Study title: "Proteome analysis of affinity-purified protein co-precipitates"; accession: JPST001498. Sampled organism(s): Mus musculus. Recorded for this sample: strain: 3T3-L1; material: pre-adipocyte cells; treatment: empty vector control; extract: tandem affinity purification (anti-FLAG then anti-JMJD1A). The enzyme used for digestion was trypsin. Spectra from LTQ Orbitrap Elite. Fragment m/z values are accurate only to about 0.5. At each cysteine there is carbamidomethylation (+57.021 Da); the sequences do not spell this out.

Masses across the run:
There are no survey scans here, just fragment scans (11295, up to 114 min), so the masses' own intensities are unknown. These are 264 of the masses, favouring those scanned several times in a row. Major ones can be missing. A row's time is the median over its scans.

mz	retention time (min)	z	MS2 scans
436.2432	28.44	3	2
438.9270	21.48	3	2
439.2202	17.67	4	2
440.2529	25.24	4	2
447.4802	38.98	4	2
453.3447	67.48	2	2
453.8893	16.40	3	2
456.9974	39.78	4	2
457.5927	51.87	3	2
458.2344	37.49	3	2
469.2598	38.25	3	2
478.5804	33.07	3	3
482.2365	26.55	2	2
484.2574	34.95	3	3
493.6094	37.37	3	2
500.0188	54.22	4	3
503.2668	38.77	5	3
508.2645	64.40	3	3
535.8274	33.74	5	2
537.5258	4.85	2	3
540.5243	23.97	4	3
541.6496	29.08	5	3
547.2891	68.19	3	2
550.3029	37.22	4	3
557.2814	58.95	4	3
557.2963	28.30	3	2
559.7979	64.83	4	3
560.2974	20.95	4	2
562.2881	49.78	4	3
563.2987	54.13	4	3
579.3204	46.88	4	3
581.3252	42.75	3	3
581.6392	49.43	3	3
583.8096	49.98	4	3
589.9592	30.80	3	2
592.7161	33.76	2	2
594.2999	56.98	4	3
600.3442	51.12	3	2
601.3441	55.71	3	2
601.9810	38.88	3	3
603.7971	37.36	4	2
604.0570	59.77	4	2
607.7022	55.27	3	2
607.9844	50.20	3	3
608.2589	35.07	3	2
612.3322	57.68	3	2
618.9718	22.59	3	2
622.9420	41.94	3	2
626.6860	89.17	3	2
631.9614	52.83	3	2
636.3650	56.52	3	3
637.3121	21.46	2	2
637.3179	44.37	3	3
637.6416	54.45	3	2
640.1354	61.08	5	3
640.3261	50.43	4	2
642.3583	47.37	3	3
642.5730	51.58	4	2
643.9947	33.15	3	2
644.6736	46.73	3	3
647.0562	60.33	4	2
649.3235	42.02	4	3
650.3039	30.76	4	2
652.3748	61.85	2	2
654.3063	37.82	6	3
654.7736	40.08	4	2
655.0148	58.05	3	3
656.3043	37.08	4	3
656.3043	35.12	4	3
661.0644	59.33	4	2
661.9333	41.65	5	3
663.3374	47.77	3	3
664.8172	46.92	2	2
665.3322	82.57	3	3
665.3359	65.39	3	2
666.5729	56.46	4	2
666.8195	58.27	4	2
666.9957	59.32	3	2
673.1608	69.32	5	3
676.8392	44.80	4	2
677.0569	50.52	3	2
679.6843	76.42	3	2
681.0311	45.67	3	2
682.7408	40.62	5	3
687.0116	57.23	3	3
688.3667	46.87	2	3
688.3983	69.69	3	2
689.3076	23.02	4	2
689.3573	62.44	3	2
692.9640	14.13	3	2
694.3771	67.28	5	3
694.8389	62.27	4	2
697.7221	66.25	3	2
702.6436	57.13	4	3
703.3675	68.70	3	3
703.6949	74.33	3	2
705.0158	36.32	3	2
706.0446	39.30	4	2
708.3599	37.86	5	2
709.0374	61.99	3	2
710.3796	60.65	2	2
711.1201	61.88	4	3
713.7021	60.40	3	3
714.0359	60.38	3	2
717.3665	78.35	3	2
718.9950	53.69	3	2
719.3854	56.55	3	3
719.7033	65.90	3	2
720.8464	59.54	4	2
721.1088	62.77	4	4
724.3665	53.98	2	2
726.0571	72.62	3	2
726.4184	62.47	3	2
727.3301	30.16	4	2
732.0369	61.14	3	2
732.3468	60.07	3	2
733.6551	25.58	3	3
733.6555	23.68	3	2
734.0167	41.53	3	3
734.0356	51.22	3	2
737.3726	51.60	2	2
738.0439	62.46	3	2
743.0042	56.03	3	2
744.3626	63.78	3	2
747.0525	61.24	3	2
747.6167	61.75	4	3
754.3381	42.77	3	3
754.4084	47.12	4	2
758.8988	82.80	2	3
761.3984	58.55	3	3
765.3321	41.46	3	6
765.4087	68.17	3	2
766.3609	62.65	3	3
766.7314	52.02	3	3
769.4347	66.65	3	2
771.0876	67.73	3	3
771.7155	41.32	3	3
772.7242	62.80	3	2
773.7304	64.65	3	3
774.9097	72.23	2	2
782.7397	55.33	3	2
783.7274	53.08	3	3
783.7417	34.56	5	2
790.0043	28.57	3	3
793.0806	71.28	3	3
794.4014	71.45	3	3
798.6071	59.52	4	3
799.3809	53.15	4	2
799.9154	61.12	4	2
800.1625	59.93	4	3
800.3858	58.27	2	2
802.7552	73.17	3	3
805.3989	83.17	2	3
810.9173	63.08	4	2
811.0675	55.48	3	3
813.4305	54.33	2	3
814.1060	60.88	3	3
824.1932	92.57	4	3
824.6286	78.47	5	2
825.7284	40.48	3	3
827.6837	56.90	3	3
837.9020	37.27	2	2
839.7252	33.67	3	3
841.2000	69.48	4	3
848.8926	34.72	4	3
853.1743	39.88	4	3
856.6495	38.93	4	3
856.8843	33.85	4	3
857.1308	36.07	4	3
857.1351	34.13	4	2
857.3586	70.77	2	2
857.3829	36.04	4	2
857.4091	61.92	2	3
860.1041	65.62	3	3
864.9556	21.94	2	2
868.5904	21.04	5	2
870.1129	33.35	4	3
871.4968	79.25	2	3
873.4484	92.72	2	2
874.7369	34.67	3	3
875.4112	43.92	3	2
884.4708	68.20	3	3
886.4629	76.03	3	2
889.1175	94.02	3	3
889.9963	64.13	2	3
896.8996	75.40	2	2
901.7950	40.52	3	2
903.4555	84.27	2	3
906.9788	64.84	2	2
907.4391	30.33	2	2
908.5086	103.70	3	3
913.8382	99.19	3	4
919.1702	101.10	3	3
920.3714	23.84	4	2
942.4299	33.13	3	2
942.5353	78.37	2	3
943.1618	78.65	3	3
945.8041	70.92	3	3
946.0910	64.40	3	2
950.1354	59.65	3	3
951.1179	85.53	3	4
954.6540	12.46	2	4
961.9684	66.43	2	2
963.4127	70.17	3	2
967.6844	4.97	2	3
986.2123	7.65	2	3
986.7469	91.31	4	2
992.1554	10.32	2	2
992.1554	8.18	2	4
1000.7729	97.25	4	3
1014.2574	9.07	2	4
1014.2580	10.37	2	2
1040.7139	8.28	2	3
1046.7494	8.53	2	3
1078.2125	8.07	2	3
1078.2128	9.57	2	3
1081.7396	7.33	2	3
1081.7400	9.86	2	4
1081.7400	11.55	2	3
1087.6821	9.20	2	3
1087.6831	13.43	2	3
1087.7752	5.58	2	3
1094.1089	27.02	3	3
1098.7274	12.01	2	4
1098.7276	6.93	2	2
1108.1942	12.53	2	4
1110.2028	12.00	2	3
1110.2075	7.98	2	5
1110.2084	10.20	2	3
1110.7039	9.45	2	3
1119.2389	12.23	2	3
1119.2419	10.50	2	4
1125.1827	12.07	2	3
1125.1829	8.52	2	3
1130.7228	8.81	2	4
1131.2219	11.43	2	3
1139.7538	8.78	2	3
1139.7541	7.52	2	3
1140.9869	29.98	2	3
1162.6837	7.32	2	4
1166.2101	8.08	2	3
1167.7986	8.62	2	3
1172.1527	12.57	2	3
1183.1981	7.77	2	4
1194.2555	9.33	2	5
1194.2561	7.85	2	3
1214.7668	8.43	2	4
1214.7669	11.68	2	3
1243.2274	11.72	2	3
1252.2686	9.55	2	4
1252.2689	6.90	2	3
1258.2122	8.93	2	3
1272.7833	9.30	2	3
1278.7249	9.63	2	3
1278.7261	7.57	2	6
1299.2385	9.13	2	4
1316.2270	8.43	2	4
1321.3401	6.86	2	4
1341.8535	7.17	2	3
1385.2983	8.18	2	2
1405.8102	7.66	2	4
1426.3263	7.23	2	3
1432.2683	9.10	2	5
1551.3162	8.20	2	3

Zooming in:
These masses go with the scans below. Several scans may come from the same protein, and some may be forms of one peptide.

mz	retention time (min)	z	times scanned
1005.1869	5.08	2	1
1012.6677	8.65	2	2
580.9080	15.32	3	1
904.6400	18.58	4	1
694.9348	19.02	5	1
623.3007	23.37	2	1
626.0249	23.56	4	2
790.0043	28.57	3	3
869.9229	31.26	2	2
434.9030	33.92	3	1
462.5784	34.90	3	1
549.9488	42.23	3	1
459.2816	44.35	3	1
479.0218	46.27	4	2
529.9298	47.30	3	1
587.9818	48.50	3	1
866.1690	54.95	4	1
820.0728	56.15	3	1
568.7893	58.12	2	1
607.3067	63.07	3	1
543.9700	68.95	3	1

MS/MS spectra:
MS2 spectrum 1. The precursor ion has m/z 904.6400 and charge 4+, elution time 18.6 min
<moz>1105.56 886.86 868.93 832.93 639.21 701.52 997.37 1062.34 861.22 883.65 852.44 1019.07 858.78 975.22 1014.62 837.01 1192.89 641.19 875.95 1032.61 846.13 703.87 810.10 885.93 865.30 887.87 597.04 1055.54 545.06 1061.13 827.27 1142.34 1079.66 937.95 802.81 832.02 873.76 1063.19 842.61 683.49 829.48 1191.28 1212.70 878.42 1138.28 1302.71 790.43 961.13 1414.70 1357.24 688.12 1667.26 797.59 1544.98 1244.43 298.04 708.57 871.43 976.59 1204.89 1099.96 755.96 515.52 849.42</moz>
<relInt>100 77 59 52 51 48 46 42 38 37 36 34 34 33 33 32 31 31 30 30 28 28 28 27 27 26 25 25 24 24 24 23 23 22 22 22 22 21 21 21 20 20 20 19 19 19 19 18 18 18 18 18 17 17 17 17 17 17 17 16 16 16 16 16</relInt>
Possible sequences:
1) SSQSNYGQHGSGSSQSSGYGQHGSSSGQTTGFGQHR with an M+1 precursor	55%
2) SSQSNYGQHGSGSSQSSGYGQ[Deamidated]HGSSSGQTTGFGQHR	15%
Annotation for the leading candidate: 701.52 (y6); 545.06 (y10^2); 703.87 (y14^2); 975.22 (y19^2); 1062.34 (y21^2 +SS); 708.57 (y21^3); 852.44 (b8); 639.21 (b13^2); 790.43 (b16^2 +SQS)

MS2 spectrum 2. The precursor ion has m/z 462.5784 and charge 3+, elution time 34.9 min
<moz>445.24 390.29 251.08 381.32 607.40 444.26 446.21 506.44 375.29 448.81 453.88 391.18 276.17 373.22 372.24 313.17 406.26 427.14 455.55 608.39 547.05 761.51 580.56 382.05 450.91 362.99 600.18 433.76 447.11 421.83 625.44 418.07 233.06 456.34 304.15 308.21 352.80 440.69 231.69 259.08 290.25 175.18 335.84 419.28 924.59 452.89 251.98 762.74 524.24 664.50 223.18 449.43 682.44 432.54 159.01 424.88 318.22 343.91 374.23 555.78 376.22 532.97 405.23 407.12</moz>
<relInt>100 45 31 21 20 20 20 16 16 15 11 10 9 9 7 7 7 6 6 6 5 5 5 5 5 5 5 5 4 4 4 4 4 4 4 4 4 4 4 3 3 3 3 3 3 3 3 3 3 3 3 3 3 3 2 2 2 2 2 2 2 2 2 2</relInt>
Possible sequences:
1) SYRISPGYSVTR	99%
Annotation: 175.18 (y1 +R); 276.17 (y2 +T); 375.29 (y3 +V); 625.44 (y5 +YS); 682.44 (y6 +G); 390.29 (y7^2 +P); 251.08 (b2 +SY); 607.40 (b5 +RIS); 352.80 (b6^2 +P); 924.59 (b8 +GY); 506.44 (b9^2 +S); 555.78 (b10^2 +V); 444.26 (y4-H2O); 445.24 (y4-NH3); 453.88 (b8-H2O^2); 223.18 (a2); 381.32 (b7^2 or y7-H2O^2); 376.22 (y3+i); 446.21 (y4-NH3+i)

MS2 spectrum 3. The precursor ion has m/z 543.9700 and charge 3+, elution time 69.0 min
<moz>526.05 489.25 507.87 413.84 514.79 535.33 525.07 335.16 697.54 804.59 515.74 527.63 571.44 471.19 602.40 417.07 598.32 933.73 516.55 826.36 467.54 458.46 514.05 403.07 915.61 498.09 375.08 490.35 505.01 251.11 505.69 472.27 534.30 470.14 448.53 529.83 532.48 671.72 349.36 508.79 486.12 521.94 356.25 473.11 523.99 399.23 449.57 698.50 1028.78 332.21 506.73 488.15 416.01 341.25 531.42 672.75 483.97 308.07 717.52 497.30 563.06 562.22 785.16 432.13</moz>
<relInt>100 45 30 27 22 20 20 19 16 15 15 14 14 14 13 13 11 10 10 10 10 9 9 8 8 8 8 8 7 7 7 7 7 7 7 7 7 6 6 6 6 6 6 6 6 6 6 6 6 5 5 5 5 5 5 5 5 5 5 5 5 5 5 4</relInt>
Possible sequences:
1) SLRQLVESDINSLR	99%
Annotation: 489.25 (y4); 602.40 (y5 +I); 717.52 (y6 +D); 804.59 (y7 +S); 403.07 (y7^2); 933.73 (y8 +E); 467.54 (y8^2); 598.32 (b5); 697.54 (b6 +V); 826.36 (b7 +E); 413.84 (b7^2); 514.79 (b9^2 +SD); 571.44 (b10^2 +I); 458.46 (y8-H2O^2); 507.87 (y9-H2O^2); 490.35 (y4+i); 698.50 (b6+i)

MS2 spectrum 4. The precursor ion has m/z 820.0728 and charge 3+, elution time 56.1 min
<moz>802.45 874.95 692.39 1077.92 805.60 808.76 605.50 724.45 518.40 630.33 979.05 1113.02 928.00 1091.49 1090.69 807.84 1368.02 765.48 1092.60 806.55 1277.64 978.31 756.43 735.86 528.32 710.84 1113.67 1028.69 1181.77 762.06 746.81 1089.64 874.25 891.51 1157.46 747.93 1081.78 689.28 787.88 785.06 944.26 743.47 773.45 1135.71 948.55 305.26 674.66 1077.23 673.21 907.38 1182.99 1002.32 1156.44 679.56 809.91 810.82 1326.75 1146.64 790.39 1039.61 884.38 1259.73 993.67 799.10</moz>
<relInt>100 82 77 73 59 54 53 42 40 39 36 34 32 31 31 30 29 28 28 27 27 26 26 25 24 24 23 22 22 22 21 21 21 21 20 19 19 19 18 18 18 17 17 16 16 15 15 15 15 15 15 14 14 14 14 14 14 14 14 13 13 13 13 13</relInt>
Possible sequences:
1) MSGDLSSNVTVSVTSSTISSNVASK	90%
Annotation: 305.26 (y3 +ASK); 518.40 (y5 +NV); 605.50 (y6 +S); 692.39 (y7 +S); 805.60 (y8 +I); 993.67 (y10 +ST); 1181.77 (y12 +TS); 978.31 (y20^2); 891.51 (b9); 1091.49 (b11 +TV); 1277.64 (b13 +SV); 884.38 (b18^2); 1077.92 (b22^2); 1113.02 (b23^2 +A); 1259.73 (b13-H2O); 630.33 (b13-H2O^2); 724.45 (b15-H2O^2); 874.95 (b18-H2O^2); 806.55 (y8+i)

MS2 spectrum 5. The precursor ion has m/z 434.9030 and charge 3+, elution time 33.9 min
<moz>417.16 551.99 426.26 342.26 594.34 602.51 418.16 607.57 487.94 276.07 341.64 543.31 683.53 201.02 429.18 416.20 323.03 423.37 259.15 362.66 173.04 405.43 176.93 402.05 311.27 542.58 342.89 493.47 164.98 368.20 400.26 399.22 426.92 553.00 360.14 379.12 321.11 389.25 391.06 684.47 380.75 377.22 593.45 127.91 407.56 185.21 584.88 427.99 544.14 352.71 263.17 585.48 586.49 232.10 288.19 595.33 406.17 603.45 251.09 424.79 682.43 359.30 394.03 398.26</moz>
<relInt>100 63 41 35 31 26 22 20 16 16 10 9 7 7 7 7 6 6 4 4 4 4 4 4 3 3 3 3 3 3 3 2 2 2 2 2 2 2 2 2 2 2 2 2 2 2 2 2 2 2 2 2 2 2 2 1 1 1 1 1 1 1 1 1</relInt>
Possible sequences: unknown

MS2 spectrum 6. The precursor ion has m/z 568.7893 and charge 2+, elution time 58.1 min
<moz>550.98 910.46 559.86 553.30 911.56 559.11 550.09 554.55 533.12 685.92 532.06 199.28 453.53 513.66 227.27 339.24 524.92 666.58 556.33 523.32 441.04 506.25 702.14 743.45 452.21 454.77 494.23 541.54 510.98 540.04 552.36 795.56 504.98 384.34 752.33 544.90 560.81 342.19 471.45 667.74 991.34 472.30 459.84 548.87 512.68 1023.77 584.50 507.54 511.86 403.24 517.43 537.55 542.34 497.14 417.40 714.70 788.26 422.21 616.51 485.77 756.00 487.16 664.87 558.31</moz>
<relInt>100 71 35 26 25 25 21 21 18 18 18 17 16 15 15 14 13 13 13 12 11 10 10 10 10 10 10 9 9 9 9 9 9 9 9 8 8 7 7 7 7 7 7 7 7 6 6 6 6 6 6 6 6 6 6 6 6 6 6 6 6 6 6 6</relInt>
Possible sequences: no reliable match

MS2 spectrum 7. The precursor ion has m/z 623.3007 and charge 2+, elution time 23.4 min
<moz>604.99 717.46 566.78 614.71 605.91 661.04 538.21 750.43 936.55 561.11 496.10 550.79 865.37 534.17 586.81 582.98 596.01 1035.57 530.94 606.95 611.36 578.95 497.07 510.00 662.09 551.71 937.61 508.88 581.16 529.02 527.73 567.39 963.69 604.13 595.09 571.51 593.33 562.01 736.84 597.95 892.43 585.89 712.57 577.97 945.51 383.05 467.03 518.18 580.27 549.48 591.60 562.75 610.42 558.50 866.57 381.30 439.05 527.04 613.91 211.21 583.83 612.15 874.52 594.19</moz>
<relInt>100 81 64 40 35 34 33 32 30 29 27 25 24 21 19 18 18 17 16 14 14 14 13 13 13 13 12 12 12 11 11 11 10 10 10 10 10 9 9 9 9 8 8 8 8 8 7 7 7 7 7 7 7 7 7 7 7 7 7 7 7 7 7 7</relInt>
Possible sequences:
1) LPVADSEACQR	99%
Annotation: 534.17 (y4); 750.43 (y6 +SE); 865.37 (y7 +D); 936.55 (y8 +A); 1035.57 (y9 +V); 518.18 (y9^2); 566.78 (y10^2 +P); 211.21 (b2 +LP); 381.30 (b4 +VA); 496.10 (b5 +D); 712.57 (b7 +SE); 614.71 (precursor-H2O^2); 937.61 (y8+i)

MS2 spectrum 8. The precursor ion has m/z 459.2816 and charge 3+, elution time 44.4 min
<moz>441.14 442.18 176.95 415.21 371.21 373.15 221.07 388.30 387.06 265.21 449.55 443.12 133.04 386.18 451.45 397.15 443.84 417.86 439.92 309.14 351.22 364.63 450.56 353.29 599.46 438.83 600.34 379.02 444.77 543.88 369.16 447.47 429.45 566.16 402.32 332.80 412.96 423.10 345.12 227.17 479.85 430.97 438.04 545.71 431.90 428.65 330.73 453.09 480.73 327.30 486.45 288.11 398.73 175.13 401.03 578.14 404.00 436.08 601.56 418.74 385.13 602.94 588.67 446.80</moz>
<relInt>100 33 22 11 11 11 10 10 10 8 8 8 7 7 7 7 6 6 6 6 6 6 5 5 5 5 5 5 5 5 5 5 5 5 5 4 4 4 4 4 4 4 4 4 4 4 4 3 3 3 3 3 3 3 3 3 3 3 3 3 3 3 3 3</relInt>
Possible sequences:
1) ASSKKVTLSVLSR	25%
Annotation: 175.13 (y1 +R); 388.30 (y7^2)

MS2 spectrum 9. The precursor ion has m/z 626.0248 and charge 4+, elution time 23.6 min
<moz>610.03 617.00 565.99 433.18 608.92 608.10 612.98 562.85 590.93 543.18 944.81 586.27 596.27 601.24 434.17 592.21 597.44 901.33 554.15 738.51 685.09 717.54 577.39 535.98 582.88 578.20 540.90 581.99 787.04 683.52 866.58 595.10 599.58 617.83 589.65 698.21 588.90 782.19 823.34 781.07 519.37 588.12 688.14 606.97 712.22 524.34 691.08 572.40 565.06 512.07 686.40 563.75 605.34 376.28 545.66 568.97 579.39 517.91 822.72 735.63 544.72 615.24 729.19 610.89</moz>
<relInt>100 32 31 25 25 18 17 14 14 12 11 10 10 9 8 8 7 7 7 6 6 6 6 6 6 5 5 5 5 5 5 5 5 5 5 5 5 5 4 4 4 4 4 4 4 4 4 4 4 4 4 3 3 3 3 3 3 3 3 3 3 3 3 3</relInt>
Possible sequences:
1) AAFGGSGGRGSSSGGGYSSGSSSYGSGGR	90%
Annotation: 433.18 (y5); 596.27 (y6 +Y); 605.34 (b8); 617.00 (b16-H2O^2); 944.81 (b23-H2O^2 or b23-NH3^2); 434.17 (y5+i)

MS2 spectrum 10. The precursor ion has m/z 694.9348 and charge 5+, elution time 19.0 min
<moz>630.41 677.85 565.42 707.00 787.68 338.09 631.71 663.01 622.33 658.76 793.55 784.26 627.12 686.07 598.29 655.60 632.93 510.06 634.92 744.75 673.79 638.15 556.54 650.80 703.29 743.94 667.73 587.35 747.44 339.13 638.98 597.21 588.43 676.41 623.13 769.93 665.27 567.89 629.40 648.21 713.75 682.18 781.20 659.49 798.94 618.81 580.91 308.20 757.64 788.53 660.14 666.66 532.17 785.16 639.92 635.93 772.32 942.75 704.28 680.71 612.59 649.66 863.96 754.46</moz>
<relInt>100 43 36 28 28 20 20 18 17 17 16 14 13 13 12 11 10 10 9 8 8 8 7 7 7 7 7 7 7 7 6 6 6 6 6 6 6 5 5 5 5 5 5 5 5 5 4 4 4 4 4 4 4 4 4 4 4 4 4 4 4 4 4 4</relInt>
Possible sequences: unassigned

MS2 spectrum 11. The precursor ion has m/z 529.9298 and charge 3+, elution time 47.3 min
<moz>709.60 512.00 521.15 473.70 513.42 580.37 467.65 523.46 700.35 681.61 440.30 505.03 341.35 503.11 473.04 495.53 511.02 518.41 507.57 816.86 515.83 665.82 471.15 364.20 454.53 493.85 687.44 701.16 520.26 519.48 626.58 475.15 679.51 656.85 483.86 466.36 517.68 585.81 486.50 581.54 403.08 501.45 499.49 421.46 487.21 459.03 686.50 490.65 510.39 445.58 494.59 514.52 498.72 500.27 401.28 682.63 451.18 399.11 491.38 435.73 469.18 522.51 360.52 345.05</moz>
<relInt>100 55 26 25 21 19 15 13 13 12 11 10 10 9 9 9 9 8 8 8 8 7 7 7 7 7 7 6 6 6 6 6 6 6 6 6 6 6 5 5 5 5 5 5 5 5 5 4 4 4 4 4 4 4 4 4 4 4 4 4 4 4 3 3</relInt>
Possible sequences:
1) GISCYRGLTGGFGSR	99%
Annotation: 466.36 (y4); 523.46 (y5 +G); 580.37 (y6 +G); 681.61 (y7 +T); 341.35 (y7^2); 709.60 (y13^2); 473.70 (y13^3); 495.53 (y10-H2O^2); 682.63 (y7+i)

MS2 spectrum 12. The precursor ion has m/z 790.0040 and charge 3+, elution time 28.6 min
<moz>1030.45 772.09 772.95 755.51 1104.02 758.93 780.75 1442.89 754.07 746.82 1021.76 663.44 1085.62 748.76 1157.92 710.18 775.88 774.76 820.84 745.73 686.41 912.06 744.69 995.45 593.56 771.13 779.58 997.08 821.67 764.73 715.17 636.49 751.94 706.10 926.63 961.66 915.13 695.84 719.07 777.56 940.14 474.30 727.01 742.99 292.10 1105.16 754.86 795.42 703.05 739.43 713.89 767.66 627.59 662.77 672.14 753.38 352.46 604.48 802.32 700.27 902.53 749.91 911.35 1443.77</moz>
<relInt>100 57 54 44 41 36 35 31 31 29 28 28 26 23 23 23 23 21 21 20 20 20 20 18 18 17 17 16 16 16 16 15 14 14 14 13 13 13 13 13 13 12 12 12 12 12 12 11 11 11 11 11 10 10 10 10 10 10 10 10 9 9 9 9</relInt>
Possible sequences:
1) GGSSSGGGYGSGGGGSSSVKGSSGEAFGS	55%
Annotation: 926.63 (y10); 940.14 (y22^2); 997.08 (y24^2 +GG); 710.18 (b9); 292.10 (y3-H2O); 663.44 (b18-H2O^2 or y15-H2O^2); 672.14 (b18^2 or y15^2); 911.35 (b12 or y21^2)

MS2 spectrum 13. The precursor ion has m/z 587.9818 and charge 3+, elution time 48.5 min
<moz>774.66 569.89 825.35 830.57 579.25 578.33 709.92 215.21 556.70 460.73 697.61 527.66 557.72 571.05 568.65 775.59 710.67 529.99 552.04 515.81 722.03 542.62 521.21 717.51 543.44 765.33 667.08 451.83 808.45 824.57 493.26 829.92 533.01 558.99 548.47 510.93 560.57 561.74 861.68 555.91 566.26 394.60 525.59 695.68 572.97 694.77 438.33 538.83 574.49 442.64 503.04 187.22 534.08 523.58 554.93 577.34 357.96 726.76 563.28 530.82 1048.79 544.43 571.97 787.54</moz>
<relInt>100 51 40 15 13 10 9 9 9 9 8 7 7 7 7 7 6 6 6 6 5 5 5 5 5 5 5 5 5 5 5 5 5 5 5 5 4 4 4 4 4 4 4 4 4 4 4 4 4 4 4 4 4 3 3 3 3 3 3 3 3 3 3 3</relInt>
Possible sequences: unknown

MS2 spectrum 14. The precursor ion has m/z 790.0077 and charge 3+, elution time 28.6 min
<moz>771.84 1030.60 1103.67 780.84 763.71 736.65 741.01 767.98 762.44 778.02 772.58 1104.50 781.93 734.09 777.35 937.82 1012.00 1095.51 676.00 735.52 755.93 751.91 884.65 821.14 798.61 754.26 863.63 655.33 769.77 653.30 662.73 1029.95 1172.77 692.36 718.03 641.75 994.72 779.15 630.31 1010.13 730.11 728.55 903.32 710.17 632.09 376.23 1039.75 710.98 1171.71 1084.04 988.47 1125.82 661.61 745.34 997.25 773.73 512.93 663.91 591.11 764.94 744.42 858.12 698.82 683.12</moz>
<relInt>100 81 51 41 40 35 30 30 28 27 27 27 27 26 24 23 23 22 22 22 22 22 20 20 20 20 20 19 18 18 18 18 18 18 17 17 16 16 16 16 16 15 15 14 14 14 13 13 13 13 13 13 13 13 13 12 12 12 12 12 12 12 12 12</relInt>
Possible sequences:
1) GGSSSGGGYGSGGGGSSSVKGSSGEAFGS	45%
Annotation: 741.01 (y8); 997.25 (y24^2); 1084.04 (y26^2 +SS); 376.23 (b5); 710.17 (b9); 858.12 (b22^2); 994.72 (b25^2 +SGE); 1029.95 (b26^2 +A); 1103.67 (b27^2 +F)

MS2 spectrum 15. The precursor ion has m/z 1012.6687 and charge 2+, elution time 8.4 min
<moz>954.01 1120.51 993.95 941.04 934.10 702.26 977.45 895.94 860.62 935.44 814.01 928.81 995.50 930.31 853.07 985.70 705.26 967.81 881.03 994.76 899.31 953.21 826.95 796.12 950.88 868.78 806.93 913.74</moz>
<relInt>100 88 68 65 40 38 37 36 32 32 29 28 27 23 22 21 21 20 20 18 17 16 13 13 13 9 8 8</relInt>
Possible sequences: no peptide assigned

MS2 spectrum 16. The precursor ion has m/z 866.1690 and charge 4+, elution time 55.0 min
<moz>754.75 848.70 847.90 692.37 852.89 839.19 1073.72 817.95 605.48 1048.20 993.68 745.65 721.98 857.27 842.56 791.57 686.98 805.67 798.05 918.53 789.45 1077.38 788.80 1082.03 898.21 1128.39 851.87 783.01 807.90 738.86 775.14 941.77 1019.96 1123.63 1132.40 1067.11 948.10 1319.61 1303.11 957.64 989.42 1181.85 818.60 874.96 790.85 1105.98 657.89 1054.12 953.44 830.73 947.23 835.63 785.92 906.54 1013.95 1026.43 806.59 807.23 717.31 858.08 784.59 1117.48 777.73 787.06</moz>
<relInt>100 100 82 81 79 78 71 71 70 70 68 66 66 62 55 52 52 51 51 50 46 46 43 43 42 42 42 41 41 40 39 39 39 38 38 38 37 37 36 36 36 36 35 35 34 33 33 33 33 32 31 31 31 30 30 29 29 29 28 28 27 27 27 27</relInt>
Possible sequences:
1) LLEGEECRM[Oxidation]SGDLSSNVTVSVTSSTISSNVASK with an M+1 precursor	90%
Annotation: 605.48 (y6); 692.37 (y7 +S); 805.67 (y8 +I); 906.54 (y9 +T); 993.68 (y10 +S); 1181.85 (y12 +TS); 784.59 (y16^2); 898.21 (b16^2); 1117.48 (b9-NH3); 806.59 (y8+i)

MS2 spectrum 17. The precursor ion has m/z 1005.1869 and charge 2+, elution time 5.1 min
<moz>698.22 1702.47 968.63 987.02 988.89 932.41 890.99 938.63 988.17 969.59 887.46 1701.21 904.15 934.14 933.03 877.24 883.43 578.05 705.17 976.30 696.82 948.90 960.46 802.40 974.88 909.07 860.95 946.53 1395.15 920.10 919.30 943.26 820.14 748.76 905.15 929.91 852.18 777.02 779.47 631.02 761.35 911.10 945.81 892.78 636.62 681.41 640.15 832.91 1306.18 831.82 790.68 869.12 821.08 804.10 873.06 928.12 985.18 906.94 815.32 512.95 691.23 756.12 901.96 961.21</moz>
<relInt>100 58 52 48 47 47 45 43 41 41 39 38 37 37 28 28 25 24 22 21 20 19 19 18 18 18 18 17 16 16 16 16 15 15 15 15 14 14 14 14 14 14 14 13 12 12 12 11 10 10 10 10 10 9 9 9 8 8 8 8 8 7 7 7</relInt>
Possible sequences: none found

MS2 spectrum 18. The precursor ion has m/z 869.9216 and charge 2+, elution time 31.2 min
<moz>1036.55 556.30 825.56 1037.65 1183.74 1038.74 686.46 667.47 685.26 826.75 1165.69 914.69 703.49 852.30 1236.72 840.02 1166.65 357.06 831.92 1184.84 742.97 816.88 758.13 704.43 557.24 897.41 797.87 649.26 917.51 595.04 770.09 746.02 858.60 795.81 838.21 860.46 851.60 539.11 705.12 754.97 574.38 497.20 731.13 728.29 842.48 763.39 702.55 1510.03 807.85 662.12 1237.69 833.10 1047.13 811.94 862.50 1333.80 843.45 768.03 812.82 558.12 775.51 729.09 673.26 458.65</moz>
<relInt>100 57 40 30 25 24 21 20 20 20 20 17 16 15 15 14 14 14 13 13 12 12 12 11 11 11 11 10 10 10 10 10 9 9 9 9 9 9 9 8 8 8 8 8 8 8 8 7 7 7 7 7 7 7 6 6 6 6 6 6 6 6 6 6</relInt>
Possible sequences:
1) ETCLAYSVGSPAEQVK	45%
2) SKDHSFFGSEWQKR	10%
Annotation for the leading candidate: 574.38 (y5); 914.69 (y9); 754.97 (y14^2); 825.56 (b7); 1165.69 (b11); 1236.72 (b12 +A); 826.75 (b7+i); 1166.65 (b11+i); 1237.69 (b12+i)

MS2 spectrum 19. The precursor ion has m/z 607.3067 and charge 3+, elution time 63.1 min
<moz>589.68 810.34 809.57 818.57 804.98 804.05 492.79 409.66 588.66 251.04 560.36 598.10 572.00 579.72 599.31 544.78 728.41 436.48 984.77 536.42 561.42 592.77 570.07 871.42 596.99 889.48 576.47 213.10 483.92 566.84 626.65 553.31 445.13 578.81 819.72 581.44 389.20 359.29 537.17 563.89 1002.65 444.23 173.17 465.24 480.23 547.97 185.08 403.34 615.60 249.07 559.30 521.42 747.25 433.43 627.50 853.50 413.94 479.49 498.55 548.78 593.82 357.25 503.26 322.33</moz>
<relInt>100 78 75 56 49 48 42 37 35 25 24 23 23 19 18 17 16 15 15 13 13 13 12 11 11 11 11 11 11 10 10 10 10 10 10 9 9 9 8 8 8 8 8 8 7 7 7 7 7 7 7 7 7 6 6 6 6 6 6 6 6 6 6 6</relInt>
Possible sequences:
1) EASGLSADSLARAESLDK	25%
Annotation: 818.57 (y7); 889.48 (y8 +A); 810.34 (y16^2); 409.66 (b9^2); 579.72 (b12^2 +LAR); 615.60 (b13^2 +A); 357.25 (y3-H2O); 536.42 (y10-H2O^2); 492.79 (y14^3 or b11-H2O^2); 819.72 (y7+i)

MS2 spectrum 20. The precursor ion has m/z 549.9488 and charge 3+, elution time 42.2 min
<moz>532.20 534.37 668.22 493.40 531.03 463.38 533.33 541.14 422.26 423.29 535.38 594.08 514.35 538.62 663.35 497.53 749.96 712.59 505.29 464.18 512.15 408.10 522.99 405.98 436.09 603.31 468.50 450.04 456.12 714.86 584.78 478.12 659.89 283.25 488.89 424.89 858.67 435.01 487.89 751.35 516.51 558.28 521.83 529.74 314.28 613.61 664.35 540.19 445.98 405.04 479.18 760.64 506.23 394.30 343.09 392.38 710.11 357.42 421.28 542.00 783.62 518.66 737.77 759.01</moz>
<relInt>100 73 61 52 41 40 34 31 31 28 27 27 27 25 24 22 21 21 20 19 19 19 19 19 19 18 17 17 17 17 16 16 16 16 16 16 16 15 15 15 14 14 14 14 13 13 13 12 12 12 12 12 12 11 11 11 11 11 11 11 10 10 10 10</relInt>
Possible sequences:
1) FVRLPVADSEACQR	99%
Annotation: 463.38 (y3 +CQR); 534.37 (y4 +A); 663.35 (y5 +E); 516.51 (b4); 712.59 (b6 +PV); 783.62 (b7 +A); 392.38 (b7^2); 450.04 (b8^2 +D); 493.40 (b9^2 +S); 535.38 (y4+i); 664.35 (y5+i)

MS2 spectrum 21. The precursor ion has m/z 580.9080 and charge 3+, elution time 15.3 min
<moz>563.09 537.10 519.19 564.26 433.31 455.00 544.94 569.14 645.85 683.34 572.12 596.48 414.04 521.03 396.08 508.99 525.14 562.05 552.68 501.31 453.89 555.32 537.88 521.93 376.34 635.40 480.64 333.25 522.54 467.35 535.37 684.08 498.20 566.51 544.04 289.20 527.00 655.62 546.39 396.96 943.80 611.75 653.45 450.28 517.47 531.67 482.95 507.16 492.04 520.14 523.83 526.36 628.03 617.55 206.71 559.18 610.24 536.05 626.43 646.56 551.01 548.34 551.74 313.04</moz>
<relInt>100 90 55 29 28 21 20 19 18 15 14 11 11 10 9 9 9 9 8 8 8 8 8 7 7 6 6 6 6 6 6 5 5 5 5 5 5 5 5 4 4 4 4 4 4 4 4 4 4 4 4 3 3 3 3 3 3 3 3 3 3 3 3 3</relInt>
Possible sequences:
1) GSSSGGGYSSGSSSYGSGGR	90%
Annotation: 289.20 (y3 +GGR); 596.48 (y6 +YGS); 501.31 (y11^2); 544.94 (y12^2 +S); 626.43 (y13^2 +Y); 653.45 (b8); 414.04 (b10^2 +SS); 635.40 (b8-H2O); 521.03 (b13-H2O^2); 433.31 (y5 or b6); 645.85 (b15-H2O^2 or y14-H2O^2)

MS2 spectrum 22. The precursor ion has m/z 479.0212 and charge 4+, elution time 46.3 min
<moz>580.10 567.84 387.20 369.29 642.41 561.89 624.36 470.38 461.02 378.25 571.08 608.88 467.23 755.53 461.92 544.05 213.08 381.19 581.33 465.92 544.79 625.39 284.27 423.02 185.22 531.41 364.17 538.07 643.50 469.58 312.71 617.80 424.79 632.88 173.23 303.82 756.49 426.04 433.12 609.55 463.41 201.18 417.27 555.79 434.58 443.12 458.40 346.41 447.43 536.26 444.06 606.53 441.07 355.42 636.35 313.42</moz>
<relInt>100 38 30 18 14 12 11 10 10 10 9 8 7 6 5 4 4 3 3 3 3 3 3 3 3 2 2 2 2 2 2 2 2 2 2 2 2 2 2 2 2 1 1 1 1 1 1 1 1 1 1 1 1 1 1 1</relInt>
Possible sequences:
1) VIAPSSSLPTSLTIHHPR	85%
Annotation: 531.41 (y9^2); 580.10 (y10^2 +P); 387.20 (y10^3); 567.84 (y16^3); 213.08 (b2 +VI); 284.27 (b3 +A); 642.41 (b7); 755.53 (b8 +L); 378.25 (b8^2); 571.08 (y10-H2O^2); 624.36 (b7-H2O); 185.22 (a2); 625.39 (b7-H2O+i); 643.50 (b7+i); 756.49 (b8+i)

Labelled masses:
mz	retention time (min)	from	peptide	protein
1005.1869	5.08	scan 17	unassigned	-
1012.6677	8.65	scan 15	unassigned	-
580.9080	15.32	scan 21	GSSSGGGYSSGSSSYGSGGR	KRT2 of Homo sapiens (or a close relative), a contaminant
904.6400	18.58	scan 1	SSQSNYGQHGSGSSQSSGYGQHGSSSGQTTGFGQHR with an M+1 precursor (uncertain)	FLG2 of Homo sapiens, a contaminant, if the peptide is right
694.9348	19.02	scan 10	unassigned	-
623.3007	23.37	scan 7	LPVADSEACQR	C1ra
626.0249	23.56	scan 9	AAFGGSGGRGSSSGGGYSSGSSSYGSGGR	KRT2 of Homo sapiens (or a close relative), a contaminant
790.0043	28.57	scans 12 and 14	GGSSSGGGYGSGGGGSSSVKGSSGEAFGS (uncertain)	KRT2 of Homo sapiens (or a close relative), a contaminant, if the peptide is right
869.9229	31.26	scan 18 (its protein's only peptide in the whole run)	ETCLAYSVGSPAEQVK (only a guess)	Nlrc3 (or a close relative), if the peptide is right (rests on one peptide)
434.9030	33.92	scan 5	unassigned	-
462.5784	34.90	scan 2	SYRISPGYSVTR	-
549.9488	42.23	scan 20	FVRLPVADSEACQR	C1ra
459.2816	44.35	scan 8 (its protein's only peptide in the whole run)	ASSKKVTLSVLSR (only a guess)	Pir, if the peptide is right (rests on one peptide)
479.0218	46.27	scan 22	VIAPSSSLPTSLTIHHPR	DSG1 of Homo sapiens, a contaminant
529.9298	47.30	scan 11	GISCYRGLTGGFGSR	-
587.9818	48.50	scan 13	unassigned	-
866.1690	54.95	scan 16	LLEGEECRM[Oxidation]SGDLSSNVTVSVTSSTISSNVASK with an M+1 precursor	KRT2 of Homo sapiens (or a close relative), a contaminant
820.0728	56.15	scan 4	MSGDLSSNVTVSVTSSTISSNVASK	KRT2 of Homo sapiens (or a close relative), a contaminant
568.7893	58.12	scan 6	unassigned	-
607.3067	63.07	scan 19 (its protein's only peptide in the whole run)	EASGLSADSLARAESLDK (only a guess)	Esrp2, if the peptide is right (rests on one peptide)
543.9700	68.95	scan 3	SLRQLVESDINSLR	-

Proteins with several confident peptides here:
- Scans 4, 9, 16 and 21: 4 peptides of Keratin, type II cytoskeletal 2 epidermal (KRT2, P35908, Homo sapiens), a common contaminant. These scans cover residues 483-544 of its 639 residues. Scans 12 and 14 may belong here too.
- Scans 7 and 20: 2 peptides of Complement C1r-A subcomponent (C1ra, Q8CG16). These scans cover residues 611-624 of its 707 residues.